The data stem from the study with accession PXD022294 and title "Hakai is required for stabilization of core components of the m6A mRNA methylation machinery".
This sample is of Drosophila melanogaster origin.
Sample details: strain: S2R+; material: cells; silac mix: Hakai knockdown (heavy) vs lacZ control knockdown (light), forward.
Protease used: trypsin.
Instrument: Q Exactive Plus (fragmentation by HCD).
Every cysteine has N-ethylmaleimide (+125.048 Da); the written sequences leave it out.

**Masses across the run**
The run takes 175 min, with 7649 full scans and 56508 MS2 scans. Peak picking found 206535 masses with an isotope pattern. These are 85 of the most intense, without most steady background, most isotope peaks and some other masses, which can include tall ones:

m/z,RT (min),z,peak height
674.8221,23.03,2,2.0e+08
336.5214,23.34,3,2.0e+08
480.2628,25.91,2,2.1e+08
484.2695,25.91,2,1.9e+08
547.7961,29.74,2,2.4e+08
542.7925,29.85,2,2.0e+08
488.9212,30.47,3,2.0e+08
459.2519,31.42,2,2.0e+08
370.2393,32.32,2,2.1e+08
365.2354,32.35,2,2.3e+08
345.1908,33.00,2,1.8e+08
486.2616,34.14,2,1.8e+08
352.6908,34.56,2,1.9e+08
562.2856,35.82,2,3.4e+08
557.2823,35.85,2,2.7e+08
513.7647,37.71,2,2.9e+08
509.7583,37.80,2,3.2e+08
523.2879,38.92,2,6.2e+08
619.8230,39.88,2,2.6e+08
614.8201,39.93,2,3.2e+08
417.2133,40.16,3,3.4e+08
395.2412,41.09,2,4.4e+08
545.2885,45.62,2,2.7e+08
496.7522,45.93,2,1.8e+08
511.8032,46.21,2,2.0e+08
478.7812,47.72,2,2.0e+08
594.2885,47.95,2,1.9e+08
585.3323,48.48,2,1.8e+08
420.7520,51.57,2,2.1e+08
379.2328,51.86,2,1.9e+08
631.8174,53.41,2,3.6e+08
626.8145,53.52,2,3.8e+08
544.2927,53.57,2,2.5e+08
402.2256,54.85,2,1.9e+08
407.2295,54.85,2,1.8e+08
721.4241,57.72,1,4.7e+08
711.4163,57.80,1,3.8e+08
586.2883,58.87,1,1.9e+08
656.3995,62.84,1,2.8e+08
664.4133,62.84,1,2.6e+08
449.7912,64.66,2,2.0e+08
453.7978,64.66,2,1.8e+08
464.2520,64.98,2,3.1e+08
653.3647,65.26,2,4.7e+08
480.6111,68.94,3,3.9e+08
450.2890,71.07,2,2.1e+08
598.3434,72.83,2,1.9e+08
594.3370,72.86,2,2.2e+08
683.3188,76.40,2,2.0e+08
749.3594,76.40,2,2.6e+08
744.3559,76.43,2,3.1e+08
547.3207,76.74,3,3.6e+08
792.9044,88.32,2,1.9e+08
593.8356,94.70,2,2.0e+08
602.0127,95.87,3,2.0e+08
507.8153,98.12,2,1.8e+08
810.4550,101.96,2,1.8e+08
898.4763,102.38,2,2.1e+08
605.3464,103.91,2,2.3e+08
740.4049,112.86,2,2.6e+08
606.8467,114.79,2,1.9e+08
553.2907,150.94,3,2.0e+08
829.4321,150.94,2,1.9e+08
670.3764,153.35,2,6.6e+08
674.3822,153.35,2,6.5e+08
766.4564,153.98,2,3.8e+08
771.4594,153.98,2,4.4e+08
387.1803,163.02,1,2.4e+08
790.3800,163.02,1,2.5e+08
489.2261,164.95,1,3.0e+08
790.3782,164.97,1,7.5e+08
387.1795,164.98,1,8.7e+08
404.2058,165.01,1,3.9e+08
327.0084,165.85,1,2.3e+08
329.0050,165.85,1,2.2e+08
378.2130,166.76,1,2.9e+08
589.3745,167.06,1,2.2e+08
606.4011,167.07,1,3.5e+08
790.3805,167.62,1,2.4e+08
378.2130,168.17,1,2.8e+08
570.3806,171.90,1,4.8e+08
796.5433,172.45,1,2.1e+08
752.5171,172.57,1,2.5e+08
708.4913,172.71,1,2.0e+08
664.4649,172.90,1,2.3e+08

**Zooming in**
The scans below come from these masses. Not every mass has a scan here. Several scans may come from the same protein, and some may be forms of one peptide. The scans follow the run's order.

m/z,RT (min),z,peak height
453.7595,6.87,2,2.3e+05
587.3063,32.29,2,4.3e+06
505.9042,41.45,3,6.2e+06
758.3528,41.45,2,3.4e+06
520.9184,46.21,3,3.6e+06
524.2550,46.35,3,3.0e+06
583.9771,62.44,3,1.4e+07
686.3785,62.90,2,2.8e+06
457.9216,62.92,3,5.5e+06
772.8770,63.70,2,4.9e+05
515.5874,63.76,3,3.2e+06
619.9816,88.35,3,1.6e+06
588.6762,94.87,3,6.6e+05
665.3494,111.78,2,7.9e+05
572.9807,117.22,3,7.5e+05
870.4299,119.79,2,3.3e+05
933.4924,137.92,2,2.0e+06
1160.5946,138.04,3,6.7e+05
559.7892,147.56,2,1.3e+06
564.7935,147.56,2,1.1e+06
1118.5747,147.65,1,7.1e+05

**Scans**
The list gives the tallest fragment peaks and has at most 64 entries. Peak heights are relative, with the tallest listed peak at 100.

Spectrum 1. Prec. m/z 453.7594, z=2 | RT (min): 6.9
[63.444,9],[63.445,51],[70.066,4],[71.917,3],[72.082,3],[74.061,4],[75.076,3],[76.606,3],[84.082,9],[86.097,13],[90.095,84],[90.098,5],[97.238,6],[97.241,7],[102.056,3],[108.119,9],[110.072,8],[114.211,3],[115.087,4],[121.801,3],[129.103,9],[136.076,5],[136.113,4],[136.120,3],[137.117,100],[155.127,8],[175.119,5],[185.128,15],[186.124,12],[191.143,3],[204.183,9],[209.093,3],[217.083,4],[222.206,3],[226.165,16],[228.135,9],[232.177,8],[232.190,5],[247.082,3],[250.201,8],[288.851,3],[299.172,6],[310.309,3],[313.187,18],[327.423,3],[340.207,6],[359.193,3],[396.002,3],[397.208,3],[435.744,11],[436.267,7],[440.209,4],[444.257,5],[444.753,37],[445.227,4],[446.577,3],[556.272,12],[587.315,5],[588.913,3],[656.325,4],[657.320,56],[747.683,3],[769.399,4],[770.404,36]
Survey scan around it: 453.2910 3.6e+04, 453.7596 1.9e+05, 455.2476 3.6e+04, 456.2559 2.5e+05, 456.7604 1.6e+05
Fragment ions: 74.061 imm T | 86.097 imm L/I | 102.056 imm E | 185.128 y1 | 222.206 a2 | 232.190 b2-H2O | 250.201 b2 | 313.187 y2 | 444.753 parent-H2O(2+) | 556.272 y4 | 657.320 y5 | 770.404 y6
Best hit: K[+8.0142]LTNEQR[+10.0083], near certain, 99%
Protein: Large ribosomal subunit protein uL18 (RpL5, Q9W5R8)

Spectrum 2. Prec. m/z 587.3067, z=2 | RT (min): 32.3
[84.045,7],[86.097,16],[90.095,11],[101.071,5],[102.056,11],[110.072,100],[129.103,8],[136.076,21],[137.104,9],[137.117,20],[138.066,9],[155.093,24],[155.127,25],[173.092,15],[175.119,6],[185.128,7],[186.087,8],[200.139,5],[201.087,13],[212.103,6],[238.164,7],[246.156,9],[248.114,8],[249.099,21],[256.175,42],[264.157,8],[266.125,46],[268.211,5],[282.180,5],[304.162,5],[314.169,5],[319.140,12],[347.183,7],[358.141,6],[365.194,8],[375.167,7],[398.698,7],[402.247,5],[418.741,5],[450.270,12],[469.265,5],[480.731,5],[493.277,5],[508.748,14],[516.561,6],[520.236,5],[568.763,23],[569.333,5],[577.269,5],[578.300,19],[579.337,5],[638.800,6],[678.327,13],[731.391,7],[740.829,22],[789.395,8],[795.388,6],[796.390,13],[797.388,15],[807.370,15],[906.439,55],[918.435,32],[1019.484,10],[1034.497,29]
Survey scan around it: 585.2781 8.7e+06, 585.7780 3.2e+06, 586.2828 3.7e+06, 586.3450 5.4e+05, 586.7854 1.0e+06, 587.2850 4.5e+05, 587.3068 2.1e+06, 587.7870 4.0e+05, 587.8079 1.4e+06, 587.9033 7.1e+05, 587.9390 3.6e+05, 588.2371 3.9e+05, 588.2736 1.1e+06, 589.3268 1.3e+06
Fragment ions: 84.045 imm E-H2O | 102.056 imm E | 136.076 imm Y | 137.117 y1-H2O | 155.127 y1 | 238.164 y2-H2O | 256.175 y2 | 578.300 parent-H2O(2+) | 789.395 b7 | 918.435 b8 | 1019.484 b9
Best hit: R[+10.0083]FPGYSAETK[+8.0142], toss-up, 40%
Protein: Large ribosomal subunit protein uL18 (RpL5, Q9W5R8), if the peptide is right

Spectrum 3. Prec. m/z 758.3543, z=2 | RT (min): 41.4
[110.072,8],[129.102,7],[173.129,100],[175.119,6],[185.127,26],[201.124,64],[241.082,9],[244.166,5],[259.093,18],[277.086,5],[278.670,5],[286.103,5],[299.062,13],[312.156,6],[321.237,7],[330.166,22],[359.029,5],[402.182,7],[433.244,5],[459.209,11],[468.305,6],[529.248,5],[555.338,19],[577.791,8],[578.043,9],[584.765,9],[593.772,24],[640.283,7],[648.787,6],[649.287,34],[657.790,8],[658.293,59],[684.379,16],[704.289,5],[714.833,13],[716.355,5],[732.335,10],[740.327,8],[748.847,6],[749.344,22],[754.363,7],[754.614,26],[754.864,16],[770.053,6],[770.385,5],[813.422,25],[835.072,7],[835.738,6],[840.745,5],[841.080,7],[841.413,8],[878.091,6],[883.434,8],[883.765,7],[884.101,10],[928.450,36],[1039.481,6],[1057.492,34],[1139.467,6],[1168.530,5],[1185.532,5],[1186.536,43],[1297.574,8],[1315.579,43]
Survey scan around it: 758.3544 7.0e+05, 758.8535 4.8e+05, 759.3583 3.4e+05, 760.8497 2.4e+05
Fragment ions: 173.129 a2 | 185.127 y1 | 201.124 b2 | 241.082 internal-EE-H2O | 259.093 internal-EE | 312.156 b3-H2O | 321.237 y2 | 330.166 b3 | 459.209 b4 | 468.305 y3 | 529.248 y8(2+) | 555.338 y4 | 584.765 y9-H2O(2+) | 593.772 y9(2+) | 649.287 y10-H2O(2+) | 658.293 y10(2+) | 684.379 y5 | 714.833 y11(2+) | 749.344 parent-H2O(2+) | 813.422 y6 | 928.450 y7 | 1039.481 y8-H2O | 1057.492 y8 | 1168.530 y9-H2O | 1186.536 y9 | 1297.574 y10-H2O | 1315.579 y10
Best hit: SLEEEDEESFK[+8.0142]R[+10.0083], near certain, 99%
Protein: Large ribosomal subunit protein uL18 (RpL5, Q9W5R8)

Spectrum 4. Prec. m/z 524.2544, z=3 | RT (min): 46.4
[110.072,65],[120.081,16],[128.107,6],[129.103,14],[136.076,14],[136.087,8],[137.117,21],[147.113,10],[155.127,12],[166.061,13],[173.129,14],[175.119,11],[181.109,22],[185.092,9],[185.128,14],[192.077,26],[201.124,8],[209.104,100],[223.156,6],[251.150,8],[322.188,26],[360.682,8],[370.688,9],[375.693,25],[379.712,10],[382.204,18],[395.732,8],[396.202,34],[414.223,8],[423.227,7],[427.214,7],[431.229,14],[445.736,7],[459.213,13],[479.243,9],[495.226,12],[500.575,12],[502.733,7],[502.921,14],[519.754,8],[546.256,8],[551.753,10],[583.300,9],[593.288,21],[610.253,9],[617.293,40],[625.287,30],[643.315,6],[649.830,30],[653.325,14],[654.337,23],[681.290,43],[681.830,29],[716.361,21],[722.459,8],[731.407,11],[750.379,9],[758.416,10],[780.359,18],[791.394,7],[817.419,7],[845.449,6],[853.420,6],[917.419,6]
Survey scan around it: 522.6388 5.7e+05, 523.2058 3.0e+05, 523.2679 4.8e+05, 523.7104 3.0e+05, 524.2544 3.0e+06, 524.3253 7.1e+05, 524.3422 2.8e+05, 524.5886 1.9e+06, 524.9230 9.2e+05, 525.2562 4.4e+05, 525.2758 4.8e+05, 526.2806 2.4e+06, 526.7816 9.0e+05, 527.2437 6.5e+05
Fragment ions: 110.072 imm H | 120.081 imm F | 136.076 imm Y | 181.109 a2 | 185.128 y1 | 209.104 b2 | 223.156 internal-HI-CO | 251.150 internal-HI | 322.188 b3 | 396.202 b7(2+) | 427.214 y7-CH4SO(2+) | 431.229 y3-CH4SO | 445.736 b8(2+) | 459.213 y7(2+) | 495.226 y3 | 500.575 y12(3+) | 502.921 parent-CH4SO(3+) | 519.754 y9-CH4SO(2+) | 546.256 y4-CH4SO | 551.753 y9(2+) | 593.288 y10-CH4SO(2+) | 610.253 y4 | 617.293 y5-CH4SO | 625.287 y10(2+) | 649.830 y11-CH4SO(2+) | 654.337 b6 | 681.290 y5 | 681.830 y11(2+) | 716.361 y6-CH4SO | 780.359 y6 | 791.394 b7 | 853.420 y7-CH4SO | 917.419 y7
Best hit: AHIFGQHVADYM[+15.9949]R[+10.0083], near certain, 99%
Protein: Large ribosomal subunit protein uL18 (RpL5, Q9W5R8)

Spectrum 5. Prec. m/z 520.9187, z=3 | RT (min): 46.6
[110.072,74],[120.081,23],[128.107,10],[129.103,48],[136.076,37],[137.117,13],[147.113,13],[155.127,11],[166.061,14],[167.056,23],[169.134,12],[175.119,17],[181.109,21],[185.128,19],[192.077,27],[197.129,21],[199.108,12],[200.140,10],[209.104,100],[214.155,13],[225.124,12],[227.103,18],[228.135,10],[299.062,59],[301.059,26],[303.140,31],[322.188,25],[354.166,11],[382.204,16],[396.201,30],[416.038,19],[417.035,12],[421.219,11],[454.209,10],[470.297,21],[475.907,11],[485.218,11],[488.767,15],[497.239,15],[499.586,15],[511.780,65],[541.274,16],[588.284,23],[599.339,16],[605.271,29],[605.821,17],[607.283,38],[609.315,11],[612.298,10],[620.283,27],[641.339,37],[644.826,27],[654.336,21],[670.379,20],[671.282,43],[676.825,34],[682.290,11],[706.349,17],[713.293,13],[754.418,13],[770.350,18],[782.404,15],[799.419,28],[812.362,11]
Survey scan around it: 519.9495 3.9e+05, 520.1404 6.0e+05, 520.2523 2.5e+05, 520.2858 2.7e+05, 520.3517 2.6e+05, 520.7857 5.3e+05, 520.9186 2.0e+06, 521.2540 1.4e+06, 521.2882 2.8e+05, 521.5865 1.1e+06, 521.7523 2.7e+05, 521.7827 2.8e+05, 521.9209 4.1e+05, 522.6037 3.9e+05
Relative to scan 4, the neutral mass is about 10.01 Da lighter. Shared peaks include that scan's b2, b3, b6 and b7(2+). Shifted by that mass, divided by the ion's charge: that scan's y1 to 175.119, y3 to 485.218, y5 to 671.282, y6 to 770.350, y7(2+) to 454.209.
Fragment ions: 110.072 imm H | 120.081 imm F | 136.076 imm Y | 175.119 y1 | 181.109 a2 | 209.104 b2 | 322.188 b3 | 396.201 b7(2+) | 421.219 y3-CH4SO | 454.209 y7(2+) | 485.218 y3 | 497.239 y12(3+) | 499.586 parent-CH4SO(3+) | 588.284 y10-CH4SO(2+) | 607.283 y5-CH4SO | 620.283 y10(2+) | 644.826 y11-CH4SO(2+) | 654.336 b6 | 671.282 y5 | 676.825 y11(2+) | 706.349 y6-CH4SO | 770.350 y6
Best hit: AHIFGQHVADYM[+15.9949]R, near certain, 99%
Protein: Large ribosomal subunit protein uL18 (RpL5, Q9W5R8)

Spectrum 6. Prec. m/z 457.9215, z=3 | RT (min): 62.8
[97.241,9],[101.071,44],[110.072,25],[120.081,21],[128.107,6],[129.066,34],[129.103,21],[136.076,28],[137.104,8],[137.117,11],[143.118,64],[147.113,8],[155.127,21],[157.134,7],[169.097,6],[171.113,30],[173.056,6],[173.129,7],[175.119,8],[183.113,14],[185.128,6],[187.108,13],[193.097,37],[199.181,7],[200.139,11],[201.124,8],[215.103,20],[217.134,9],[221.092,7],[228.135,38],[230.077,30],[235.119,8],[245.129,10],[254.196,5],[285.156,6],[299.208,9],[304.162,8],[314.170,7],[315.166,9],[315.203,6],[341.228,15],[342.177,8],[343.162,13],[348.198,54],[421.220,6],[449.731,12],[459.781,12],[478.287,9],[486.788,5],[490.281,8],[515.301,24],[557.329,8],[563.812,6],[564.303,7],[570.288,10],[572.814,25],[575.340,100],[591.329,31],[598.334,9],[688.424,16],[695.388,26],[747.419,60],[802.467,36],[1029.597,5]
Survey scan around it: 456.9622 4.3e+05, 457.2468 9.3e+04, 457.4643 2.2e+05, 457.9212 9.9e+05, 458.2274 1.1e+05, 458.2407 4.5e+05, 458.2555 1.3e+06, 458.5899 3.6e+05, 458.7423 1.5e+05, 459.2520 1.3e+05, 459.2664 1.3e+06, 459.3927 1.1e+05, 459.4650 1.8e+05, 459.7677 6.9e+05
Fragment ions: 101.071 a2 | 110.072 imm H | 129.066 b2 | 137.117 y1-H2O | 143.118 internal-AV-CO | 155.127 y1 | 169.097 internal-SV-H2O | 171.113 internal-AV | 173.056 internal-DG | 187.108 internal-SV | 200.139 a3 | 215.103 internal-VD | 228.135 b3 | 230.077 internal-DGG | 235.119 internal-PH | 254.196 y2 | 285.156 internal-GLN | 315.166 a4 | 341.228 y3 | 342.177 internal-GGLN | 343.162 b4 | 421.220 internal-PHSV | 478.287 y4 | 486.788 y9(2+) | 515.301 y10(2+) | 557.329 y5-H2O | 563.812 y11-H2O(2+) | 564.303 y11-NH3(2+) | 570.288 b7 | 572.814 y11(2+) | 575.340 y5 | 688.424 y6 | 802.467 y7 | 1029.597 y10
Best hit: GAVDGGLNIPHSVK[+8.0142], near certain, 99%
Protein: Large ribosomal subunit protein uL18 (RpL5, Q9W5R8)

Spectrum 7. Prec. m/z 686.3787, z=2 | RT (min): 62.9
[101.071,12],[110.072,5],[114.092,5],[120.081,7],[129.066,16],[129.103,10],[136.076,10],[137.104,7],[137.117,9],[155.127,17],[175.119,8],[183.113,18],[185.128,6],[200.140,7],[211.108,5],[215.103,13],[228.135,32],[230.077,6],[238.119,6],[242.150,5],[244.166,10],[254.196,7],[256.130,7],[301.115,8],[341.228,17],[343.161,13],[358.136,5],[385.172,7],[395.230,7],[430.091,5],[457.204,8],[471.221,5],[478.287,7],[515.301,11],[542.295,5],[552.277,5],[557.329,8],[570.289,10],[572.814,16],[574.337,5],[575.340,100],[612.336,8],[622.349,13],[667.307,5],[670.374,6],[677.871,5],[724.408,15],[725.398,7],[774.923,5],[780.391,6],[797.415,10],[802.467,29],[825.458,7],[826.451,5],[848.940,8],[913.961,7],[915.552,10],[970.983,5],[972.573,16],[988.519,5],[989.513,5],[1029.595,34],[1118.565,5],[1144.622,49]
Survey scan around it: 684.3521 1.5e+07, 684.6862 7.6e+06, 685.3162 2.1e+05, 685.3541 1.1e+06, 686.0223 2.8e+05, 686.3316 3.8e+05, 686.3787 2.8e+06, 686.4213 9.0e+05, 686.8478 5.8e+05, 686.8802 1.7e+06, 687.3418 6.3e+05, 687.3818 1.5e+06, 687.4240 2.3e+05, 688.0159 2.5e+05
Same neutral mass as scan 6, at another charge and at about the same time. The peaks in common include that scan's y2, y3, y4, y5, y7, y10, y10(2+) and y11(2+).
Fragment ions: 101.071 a2 | 110.072 imm H | 129.066 b2 | 137.117 y1-H2O | 155.127 y1 | 200.140 a3 | 215.103 internal-VD | 228.135 b3 | 230.077 internal-DGG | 254.196 y2 | 341.228 y3 | 343.161 b4 | 457.204 b6 | 478.287 y4 | 515.301 y10(2+) | 542.295 a7 | 552.277 b7-H2O | 557.329 y5-H2O | 570.289 b7 | 572.814 y11(2+) | 575.340 y5 | 622.349 y12(2+) | 667.307 b8-NH3 | 677.871 parent-NH3(2+) | 780.391 b9-NH3 | 797.415 b9 | 802.467 y7 | 915.552 y8 | 972.573 y9 | 1029.595 y10 | 1118.565 b12 | 1144.622 y11
Best hit: GAVDGGLNIPHSVK[+8.0142], near certain, 99%
Protein: Large ribosomal subunit protein uL18 (RpL5, Q9W5R8)

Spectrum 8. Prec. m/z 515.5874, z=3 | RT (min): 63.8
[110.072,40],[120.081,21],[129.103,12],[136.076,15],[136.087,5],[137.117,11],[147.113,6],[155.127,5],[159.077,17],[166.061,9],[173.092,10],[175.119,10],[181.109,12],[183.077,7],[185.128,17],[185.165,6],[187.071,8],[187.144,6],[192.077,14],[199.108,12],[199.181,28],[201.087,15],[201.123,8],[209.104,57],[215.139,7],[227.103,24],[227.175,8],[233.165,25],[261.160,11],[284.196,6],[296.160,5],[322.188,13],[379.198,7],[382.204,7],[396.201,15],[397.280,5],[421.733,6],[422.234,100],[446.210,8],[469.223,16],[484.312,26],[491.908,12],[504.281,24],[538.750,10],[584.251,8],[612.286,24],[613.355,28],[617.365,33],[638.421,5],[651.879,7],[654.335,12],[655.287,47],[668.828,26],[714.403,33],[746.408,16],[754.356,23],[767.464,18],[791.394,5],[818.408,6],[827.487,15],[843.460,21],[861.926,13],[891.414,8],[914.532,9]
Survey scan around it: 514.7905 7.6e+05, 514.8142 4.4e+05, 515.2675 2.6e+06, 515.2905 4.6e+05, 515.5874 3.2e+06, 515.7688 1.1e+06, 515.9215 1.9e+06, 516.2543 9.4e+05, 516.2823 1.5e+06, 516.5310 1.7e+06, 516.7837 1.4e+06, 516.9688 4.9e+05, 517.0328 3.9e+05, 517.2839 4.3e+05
Against scan 5, this peptide measures about 15.99 Da lighter. Shared peaks include that scan's b2, b3, b6, b7(2+) and y1. Shifted by that mass, divided by the ion's charge: scan 5's y3 to 469.223, y5 to 655.287, y6 to 754.356, y7(2+) to 446.210, y10(2+) to 612.286.
Fragment ions: 110.072 imm H | 120.081 imm F | 136.076 imm Y | 175.119 y1 | 181.109 a2 | 209.104 b2 | 322.188 b3 | 396.201 b7(2+) | 446.210 y7(2+) | 469.223 y3 | 491.908 y12(3+) | 538.750 y9(2+) | 584.251 y4 | 612.286 y10(2+) | 654.335 b6 | 655.287 y5 | 668.828 y11(2+) | 754.356 y6 | 791.394 b7 | 891.414 y7
Best hit: AHIFGQHVADYMR, near certain, 99%
Protein: Large ribosomal subunit protein uL18 (RpL5, Q9W5R8)

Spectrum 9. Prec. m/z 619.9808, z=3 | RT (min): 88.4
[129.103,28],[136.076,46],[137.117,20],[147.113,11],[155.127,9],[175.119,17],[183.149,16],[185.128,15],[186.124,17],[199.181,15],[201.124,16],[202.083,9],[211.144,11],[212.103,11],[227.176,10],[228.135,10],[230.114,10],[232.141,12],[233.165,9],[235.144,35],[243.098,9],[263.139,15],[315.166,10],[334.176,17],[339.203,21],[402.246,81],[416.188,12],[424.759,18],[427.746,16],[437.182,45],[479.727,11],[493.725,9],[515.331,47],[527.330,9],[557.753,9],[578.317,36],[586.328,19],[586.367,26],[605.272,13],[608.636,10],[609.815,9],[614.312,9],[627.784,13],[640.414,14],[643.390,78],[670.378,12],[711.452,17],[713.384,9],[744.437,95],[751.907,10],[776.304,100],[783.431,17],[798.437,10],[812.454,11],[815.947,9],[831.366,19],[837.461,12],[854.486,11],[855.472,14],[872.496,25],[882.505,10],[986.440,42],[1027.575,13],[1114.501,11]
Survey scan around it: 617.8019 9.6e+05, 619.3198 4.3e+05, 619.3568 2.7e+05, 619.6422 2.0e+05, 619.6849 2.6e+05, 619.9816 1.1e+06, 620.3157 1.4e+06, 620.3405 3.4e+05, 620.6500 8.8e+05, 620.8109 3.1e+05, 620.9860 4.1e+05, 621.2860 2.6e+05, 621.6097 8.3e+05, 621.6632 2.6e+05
Fragment ions: nothing assigned
Best hit: none found

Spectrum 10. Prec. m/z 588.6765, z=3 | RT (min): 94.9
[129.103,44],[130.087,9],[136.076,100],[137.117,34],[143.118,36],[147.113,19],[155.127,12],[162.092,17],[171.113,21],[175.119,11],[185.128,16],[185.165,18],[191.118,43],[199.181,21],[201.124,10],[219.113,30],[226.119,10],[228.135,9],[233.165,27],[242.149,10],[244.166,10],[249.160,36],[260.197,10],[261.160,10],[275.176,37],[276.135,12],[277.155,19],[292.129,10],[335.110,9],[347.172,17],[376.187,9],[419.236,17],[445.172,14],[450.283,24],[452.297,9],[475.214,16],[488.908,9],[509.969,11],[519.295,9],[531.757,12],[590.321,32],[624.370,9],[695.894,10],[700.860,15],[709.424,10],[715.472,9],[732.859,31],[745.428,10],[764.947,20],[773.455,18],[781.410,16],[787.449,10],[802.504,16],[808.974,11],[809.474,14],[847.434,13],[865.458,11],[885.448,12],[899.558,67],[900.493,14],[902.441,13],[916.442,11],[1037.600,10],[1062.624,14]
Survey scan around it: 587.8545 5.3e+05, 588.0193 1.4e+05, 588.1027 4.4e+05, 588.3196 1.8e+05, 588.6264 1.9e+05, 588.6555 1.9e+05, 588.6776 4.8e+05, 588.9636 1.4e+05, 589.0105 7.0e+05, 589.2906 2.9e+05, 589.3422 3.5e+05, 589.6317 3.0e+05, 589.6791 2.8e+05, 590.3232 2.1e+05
Fragment ions: 129.103 y1-H2O | 130.087 y1-NH3 | 136.076 imm Y | 147.113 y1 | 191.118 a2 | 219.113 b2 | 260.197 y2 | 347.172 b3 | 450.283 y8(2+) | 519.295 internal-LNKY | 709.424 y12(2+) | 715.472 y6 | 764.947 y13-NH3(2+) | 773.455 y13(2+) | 802.504 y7 | 808.974 y14(2+) | 809.474 y14(2+) iso1 | 865.458 b7 | 899.558 y8 | 1062.624 y9
Best hit: FAQLNKYPSTQLLIK, near certain, 99%
Protein: Serine/threonine-protein kinase receptor (put, Q24229)

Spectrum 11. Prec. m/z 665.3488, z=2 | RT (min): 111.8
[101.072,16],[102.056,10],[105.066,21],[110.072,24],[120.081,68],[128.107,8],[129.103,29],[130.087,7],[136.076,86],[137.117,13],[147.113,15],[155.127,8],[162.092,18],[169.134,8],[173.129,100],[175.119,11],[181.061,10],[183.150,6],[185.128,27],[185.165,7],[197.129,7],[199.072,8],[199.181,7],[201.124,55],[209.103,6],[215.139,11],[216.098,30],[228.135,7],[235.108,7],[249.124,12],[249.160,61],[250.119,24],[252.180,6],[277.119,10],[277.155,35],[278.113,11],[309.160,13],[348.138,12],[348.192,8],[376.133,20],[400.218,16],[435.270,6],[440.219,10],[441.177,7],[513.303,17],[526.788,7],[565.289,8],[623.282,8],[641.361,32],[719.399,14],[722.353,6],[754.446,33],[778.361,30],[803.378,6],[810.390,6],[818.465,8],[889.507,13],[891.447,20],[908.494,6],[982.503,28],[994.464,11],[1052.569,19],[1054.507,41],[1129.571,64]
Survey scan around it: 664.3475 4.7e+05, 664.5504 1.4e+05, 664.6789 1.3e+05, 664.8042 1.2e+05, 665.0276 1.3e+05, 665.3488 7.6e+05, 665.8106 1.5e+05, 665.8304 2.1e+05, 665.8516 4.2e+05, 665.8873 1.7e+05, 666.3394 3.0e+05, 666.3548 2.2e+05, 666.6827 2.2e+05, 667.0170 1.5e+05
Fragment ions: nothing assigned
Best hit: unassigned

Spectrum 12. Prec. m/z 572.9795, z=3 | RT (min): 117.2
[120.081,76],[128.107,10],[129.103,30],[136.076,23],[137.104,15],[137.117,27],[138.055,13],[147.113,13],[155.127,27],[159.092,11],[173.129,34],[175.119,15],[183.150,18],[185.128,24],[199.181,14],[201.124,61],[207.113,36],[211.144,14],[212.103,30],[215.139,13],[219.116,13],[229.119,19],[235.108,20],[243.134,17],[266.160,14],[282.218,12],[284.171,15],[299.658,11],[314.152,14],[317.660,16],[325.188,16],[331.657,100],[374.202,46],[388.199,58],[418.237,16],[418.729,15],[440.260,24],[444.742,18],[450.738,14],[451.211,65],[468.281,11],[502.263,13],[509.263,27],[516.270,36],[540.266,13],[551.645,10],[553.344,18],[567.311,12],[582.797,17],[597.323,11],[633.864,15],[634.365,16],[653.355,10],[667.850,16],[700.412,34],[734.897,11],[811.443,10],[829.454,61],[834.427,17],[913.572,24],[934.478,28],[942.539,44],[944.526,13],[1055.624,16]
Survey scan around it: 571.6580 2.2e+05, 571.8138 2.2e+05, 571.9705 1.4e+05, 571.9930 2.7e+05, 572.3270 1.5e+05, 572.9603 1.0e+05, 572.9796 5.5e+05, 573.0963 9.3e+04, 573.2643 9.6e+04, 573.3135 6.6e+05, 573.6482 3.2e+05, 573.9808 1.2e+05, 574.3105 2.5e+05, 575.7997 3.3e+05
Fragment ions: 120.081 imm F | 137.117 y1-H2O | 155.127 y1 | 201.124 internal-VE-CO | 212.103 internal-PN | 215.139 internal-LE-CO | 229.119 internal-VE | 243.134 internal-LE | 266.160 y2-H2O | 284.171 y2 | 314.152 b2 | 325.188 internal-PNI | 331.657 b5(2+) | 388.199 b6(2+) | 440.260 y4 | 444.742 b7(2+) | 451.211 b3 | 509.263 b8(2+) | 551.645 parent-CH4SO(3+) | 553.344 y5 | 567.311 internal-PNILE | 582.797 b9(2+) | 633.864 y11(2+) | 634.365 y11(2+) iso1 | 667.850 b11(2+) | 700.412 y6 | 811.443 y7-H2O | 829.454 y7 | 942.539 y8 | 1055.624 y9
Best hit: M[+15.9949]R[+10.0083]HPNILEFLGVEK[+8.0142], near certain, 99%
Protein: Serine/threonine-protein kinase receptor (put, Q24229)

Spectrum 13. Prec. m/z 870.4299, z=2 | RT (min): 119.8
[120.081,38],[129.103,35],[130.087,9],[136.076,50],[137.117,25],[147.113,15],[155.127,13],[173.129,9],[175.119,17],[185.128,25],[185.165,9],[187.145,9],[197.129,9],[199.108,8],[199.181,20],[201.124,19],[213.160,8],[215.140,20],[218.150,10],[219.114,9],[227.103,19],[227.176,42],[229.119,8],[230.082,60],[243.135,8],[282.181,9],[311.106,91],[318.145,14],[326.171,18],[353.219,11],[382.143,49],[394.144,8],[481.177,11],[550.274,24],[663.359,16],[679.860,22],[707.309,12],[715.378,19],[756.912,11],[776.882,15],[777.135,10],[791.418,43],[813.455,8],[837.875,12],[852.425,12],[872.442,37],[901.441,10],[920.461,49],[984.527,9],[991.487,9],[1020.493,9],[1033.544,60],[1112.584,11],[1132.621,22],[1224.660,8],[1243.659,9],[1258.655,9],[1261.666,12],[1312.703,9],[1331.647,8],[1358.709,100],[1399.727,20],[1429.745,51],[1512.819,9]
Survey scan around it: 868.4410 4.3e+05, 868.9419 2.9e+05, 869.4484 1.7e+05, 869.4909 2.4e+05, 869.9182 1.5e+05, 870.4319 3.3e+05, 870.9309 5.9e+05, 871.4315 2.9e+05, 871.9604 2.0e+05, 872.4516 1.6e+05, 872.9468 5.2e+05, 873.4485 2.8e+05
Fragment ions: 120.081 imm F | 136.076 imm Y | 175.119 y1 | 185.128 internal-AI | 185.165 internal-VL-CO | 199.108 internal-PE-CO | 201.124 internal-EV-CO | 213.160 internal-VL | 215.140 internal-LE-CO | 227.103 internal-PE | 229.119 internal-EV | 243.135 internal-LE | 311.106 b2 | 318.145 b3-CH4SO | 326.171 internal-PEV | 382.143 b3 | 550.274 y4 | 663.359 y5 | 679.860 y12(2+) | 707.309 b6 | 715.378 y13(2+) | 791.418 y7 | 920.461 y8 | 1033.544 y9 | 1132.621 y10 | 1261.666 y11 | 1358.709 y12 | 1429.745 y13
Best hit: YM[+15.9949]APEVLEGAINFNR, near certain, 99%
Protein: Serine/threonine-protein kinase receptor (put, Q24229)

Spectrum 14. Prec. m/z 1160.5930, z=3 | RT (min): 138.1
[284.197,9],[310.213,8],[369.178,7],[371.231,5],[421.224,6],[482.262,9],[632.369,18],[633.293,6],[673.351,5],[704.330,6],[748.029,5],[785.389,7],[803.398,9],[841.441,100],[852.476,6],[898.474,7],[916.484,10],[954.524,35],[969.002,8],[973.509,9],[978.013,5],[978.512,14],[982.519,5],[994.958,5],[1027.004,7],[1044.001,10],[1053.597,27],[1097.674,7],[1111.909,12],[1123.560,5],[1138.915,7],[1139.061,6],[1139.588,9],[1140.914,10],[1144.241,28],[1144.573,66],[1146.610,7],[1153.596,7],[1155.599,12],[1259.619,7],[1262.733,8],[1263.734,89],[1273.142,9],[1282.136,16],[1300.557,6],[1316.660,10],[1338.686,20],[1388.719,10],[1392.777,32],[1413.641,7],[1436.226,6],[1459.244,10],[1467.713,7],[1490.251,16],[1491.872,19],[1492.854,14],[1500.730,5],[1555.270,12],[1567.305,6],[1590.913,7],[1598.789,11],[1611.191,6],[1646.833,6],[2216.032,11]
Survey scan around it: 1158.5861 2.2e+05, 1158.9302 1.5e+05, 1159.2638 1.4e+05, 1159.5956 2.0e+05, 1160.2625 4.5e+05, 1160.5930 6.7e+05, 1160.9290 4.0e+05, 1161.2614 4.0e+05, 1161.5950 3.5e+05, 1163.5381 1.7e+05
Fragment ions: nothing assigned
Best hit: none found

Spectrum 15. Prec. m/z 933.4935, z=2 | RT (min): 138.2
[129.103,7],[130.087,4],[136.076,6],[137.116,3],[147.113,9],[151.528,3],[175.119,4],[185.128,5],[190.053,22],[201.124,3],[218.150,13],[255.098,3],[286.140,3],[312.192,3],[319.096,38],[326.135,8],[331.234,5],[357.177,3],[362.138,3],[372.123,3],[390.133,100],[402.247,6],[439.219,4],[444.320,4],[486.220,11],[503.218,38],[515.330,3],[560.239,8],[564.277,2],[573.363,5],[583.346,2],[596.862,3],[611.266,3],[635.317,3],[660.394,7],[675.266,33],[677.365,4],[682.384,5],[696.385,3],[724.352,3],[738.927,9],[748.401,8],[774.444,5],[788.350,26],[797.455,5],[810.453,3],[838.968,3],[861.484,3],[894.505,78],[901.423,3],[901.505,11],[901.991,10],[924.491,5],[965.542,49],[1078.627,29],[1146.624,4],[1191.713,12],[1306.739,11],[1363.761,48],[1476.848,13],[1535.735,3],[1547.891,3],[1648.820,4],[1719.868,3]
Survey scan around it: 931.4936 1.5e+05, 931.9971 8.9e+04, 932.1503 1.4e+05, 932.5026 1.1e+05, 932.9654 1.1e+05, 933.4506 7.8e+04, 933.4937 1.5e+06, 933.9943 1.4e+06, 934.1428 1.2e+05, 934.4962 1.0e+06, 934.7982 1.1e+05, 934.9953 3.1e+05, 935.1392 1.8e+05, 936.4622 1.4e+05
Fragment ions: 129.103 y1-H2O | 130.087 y1-NH3 | 147.113 y1 | 185.128 internal-AL | 190.053 b1 | 201.124 y2-NH3 | 218.150 y2 | 255.098 b2-CH4SO | 286.140 internal-LGD | 319.096 b2 | 326.135 b3-CH4SO | 331.234 y3 | 357.177 internal-ALGD | 362.138 a3 | 372.123 b3-H2O | 390.133 b3 | 439.219 b4-CH4SO | 444.320 y4 | 503.218 b4 | 560.239 b5 | 564.277 internal-PHSEL | 573.363 y5 | 611.266 b6-CH4SO | 660.394 y6 | 675.266 b6 | 677.365 internal-PHSELI | 682.384 y13(2+) | 724.352 b7-CH4SO | 738.927 y14(2+) | 774.444 y15(2+) | 788.350 b7 | 797.455 y7 | 838.968 y16(2+) | 894.505 y8 | 924.491 parent-H2O(2+) | 965.542 y9 | 1078.627 y10 | 1191.713 y11 | 1306.739 y12 | 1363.761 y13 | 1476.848 y14 | 1535.735 b14 | 1547.891 y15 | 1648.820 b15 | 1719.868 b16
Best hit: [+42.0106]-M[+15.9949]EALGDLLAPHSELIAK, near certain, 99%
Protein: Sugar transporter SWEET (Dmel\CG7272, Q9VUN8)

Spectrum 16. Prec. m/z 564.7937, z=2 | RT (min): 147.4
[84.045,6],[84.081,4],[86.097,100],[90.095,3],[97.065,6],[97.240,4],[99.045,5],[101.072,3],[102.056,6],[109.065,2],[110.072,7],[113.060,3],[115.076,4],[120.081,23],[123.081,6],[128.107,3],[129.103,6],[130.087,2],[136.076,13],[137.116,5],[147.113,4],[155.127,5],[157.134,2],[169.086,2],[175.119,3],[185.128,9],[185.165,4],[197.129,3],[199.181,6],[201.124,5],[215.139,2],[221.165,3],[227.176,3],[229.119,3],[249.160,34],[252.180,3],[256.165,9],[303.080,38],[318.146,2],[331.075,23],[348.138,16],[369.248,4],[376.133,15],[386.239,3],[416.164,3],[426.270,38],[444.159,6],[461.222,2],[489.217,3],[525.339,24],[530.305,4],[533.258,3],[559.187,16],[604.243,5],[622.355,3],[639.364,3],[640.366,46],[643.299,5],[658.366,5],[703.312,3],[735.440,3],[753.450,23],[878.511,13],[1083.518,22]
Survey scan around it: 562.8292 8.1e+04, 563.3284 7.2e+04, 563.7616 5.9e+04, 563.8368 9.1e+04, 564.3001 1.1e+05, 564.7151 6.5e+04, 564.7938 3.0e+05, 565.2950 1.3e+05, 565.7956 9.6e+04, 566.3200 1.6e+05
Fragment ions: 86.097 imm L/I | 120.081 imm F | 185.128 y1 | 201.124 internal-LD-CO | 229.119 internal-LD | 256.165 y2 | 348.138 a2 | 369.248 y3 | 376.133 b2 | 426.270 y4 | 461.222 a3 | 489.217 b3 | 525.339 y5 | 604.243 b4 | 622.355 y6-H2O | 640.366 y6 | 703.312 b5 | 735.440 y7-H2O | 753.450 y7
Best hit: CFLDVGLAR[+10.0083], near certain, 99%
Protein: Large ribosomal subunit protein uL18 (RpL5, Q9W5R8)

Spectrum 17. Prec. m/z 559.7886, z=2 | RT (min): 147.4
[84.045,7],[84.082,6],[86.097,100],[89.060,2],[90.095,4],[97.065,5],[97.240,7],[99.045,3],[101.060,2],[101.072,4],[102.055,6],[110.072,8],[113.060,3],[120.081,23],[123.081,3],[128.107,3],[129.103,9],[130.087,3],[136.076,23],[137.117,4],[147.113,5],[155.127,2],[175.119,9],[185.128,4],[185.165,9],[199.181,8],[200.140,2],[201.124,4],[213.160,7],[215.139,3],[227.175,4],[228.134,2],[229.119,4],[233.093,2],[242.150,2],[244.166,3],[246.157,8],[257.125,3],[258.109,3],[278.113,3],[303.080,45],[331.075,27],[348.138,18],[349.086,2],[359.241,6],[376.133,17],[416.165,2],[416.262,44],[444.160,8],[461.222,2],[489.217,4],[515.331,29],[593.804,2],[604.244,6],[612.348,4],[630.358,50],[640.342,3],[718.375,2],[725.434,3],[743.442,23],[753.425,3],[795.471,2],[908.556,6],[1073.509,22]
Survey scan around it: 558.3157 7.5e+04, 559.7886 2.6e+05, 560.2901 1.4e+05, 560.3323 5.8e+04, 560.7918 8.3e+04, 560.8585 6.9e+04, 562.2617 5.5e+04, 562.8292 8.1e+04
Against scan 16, the neutral mass is about 10.01 Da lighter. Recurring here: scan 16's b2, b3 and b4. Moved by the same mass: that scan's y1 to 175.119, y2 to 246.157, y3 to 359.241, y4 to 416.262, y5 to 515.331.
Fragment ions: 86.097 imm L/I | 120.081 imm F | 175.119 y1 | 185.128 internal-LA | 201.124 internal-LD-CO | 229.119 internal-LD | 242.150 internal-GLA | 246.157 y2 | 348.138 a2 | 359.241 y3 | 376.133 b2 | 416.262 y4 | 461.222 a3 | 489.217 b3 | 515.331 y5 | 604.244 b4 | 612.348 y6-H2O | 630.358 y6 | 725.434 y7-H2O | 743.442 y7
Best hit: CFLDVGLAR, near certain, 99%
Protein: Large ribosomal subunit protein uL18 (RpL5, Q9W5R8)

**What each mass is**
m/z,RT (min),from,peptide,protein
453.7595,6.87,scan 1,K[+8.0142]LTNEQR[+10.0083],RpL5
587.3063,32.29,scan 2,R[+10.0083]FPGYSAETK[+8.0142] (only a guess),"RpL5, if the peptide is right"
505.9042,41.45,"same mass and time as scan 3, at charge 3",SLEEEDEESFK[+8.0142]R[+10.0083],RpL5
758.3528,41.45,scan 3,SLEEEDEESFK[+8.0142]R[+10.0083],RpL5
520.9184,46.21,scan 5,AHIFGQHVADYM[+15.9949]R,RpL5
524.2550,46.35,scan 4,AHIFGQHVADYM[+15.9949]R[+10.0083],RpL5
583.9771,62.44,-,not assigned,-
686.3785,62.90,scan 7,GAVDGGLNIPHSVK[+8.0142],RpL5
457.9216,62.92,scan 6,GAVDGGLNIPHSVK[+8.0142],RpL5
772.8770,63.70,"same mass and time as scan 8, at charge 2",AHIFGQHVADYMR,RpL5
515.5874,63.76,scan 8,AHIFGQHVADYMR,RpL5
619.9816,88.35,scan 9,not assigned,-
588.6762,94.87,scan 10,FAQLNKYPSTQLLIK,put
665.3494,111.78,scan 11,not assigned,-
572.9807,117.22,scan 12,M[+15.9949]R[+10.0083]HPNILEFLGVEK[+8.0142],put
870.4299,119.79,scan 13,YM[+15.9949]APEVLEGAINFNR,put
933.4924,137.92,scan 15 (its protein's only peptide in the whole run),[+42.0106]-M[+15.9949]EALGDLLAPHSELIAK,Sugar transporter SWEET (Q9VUN8) (rests on one peptide)
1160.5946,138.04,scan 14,not assigned,-
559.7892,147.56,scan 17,CFLDVGLAR,RpL5
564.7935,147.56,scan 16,CFLDVGLAR[+10.0083],RpL5
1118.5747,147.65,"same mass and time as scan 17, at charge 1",CFLDVGLAR,RpL5

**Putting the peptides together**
- Scans 1, 3, 4, 5, 6, 7, 8, 16 and 17: 5 peptides of Large ribosomal subunit protein uL18 (RpL5, Q9W5R8). These scans cover residues 144-152, 165-178, 197-221 and 272-278 of its 299 residues. Scan 2 may belong here too.
- Scans 10, 12 and 13: 3 peptides of Serine/threonine-protein kinase receptor (put, Q24229). These scans cover residues 251-264, 374-388 and 487-501 of its 516 residues.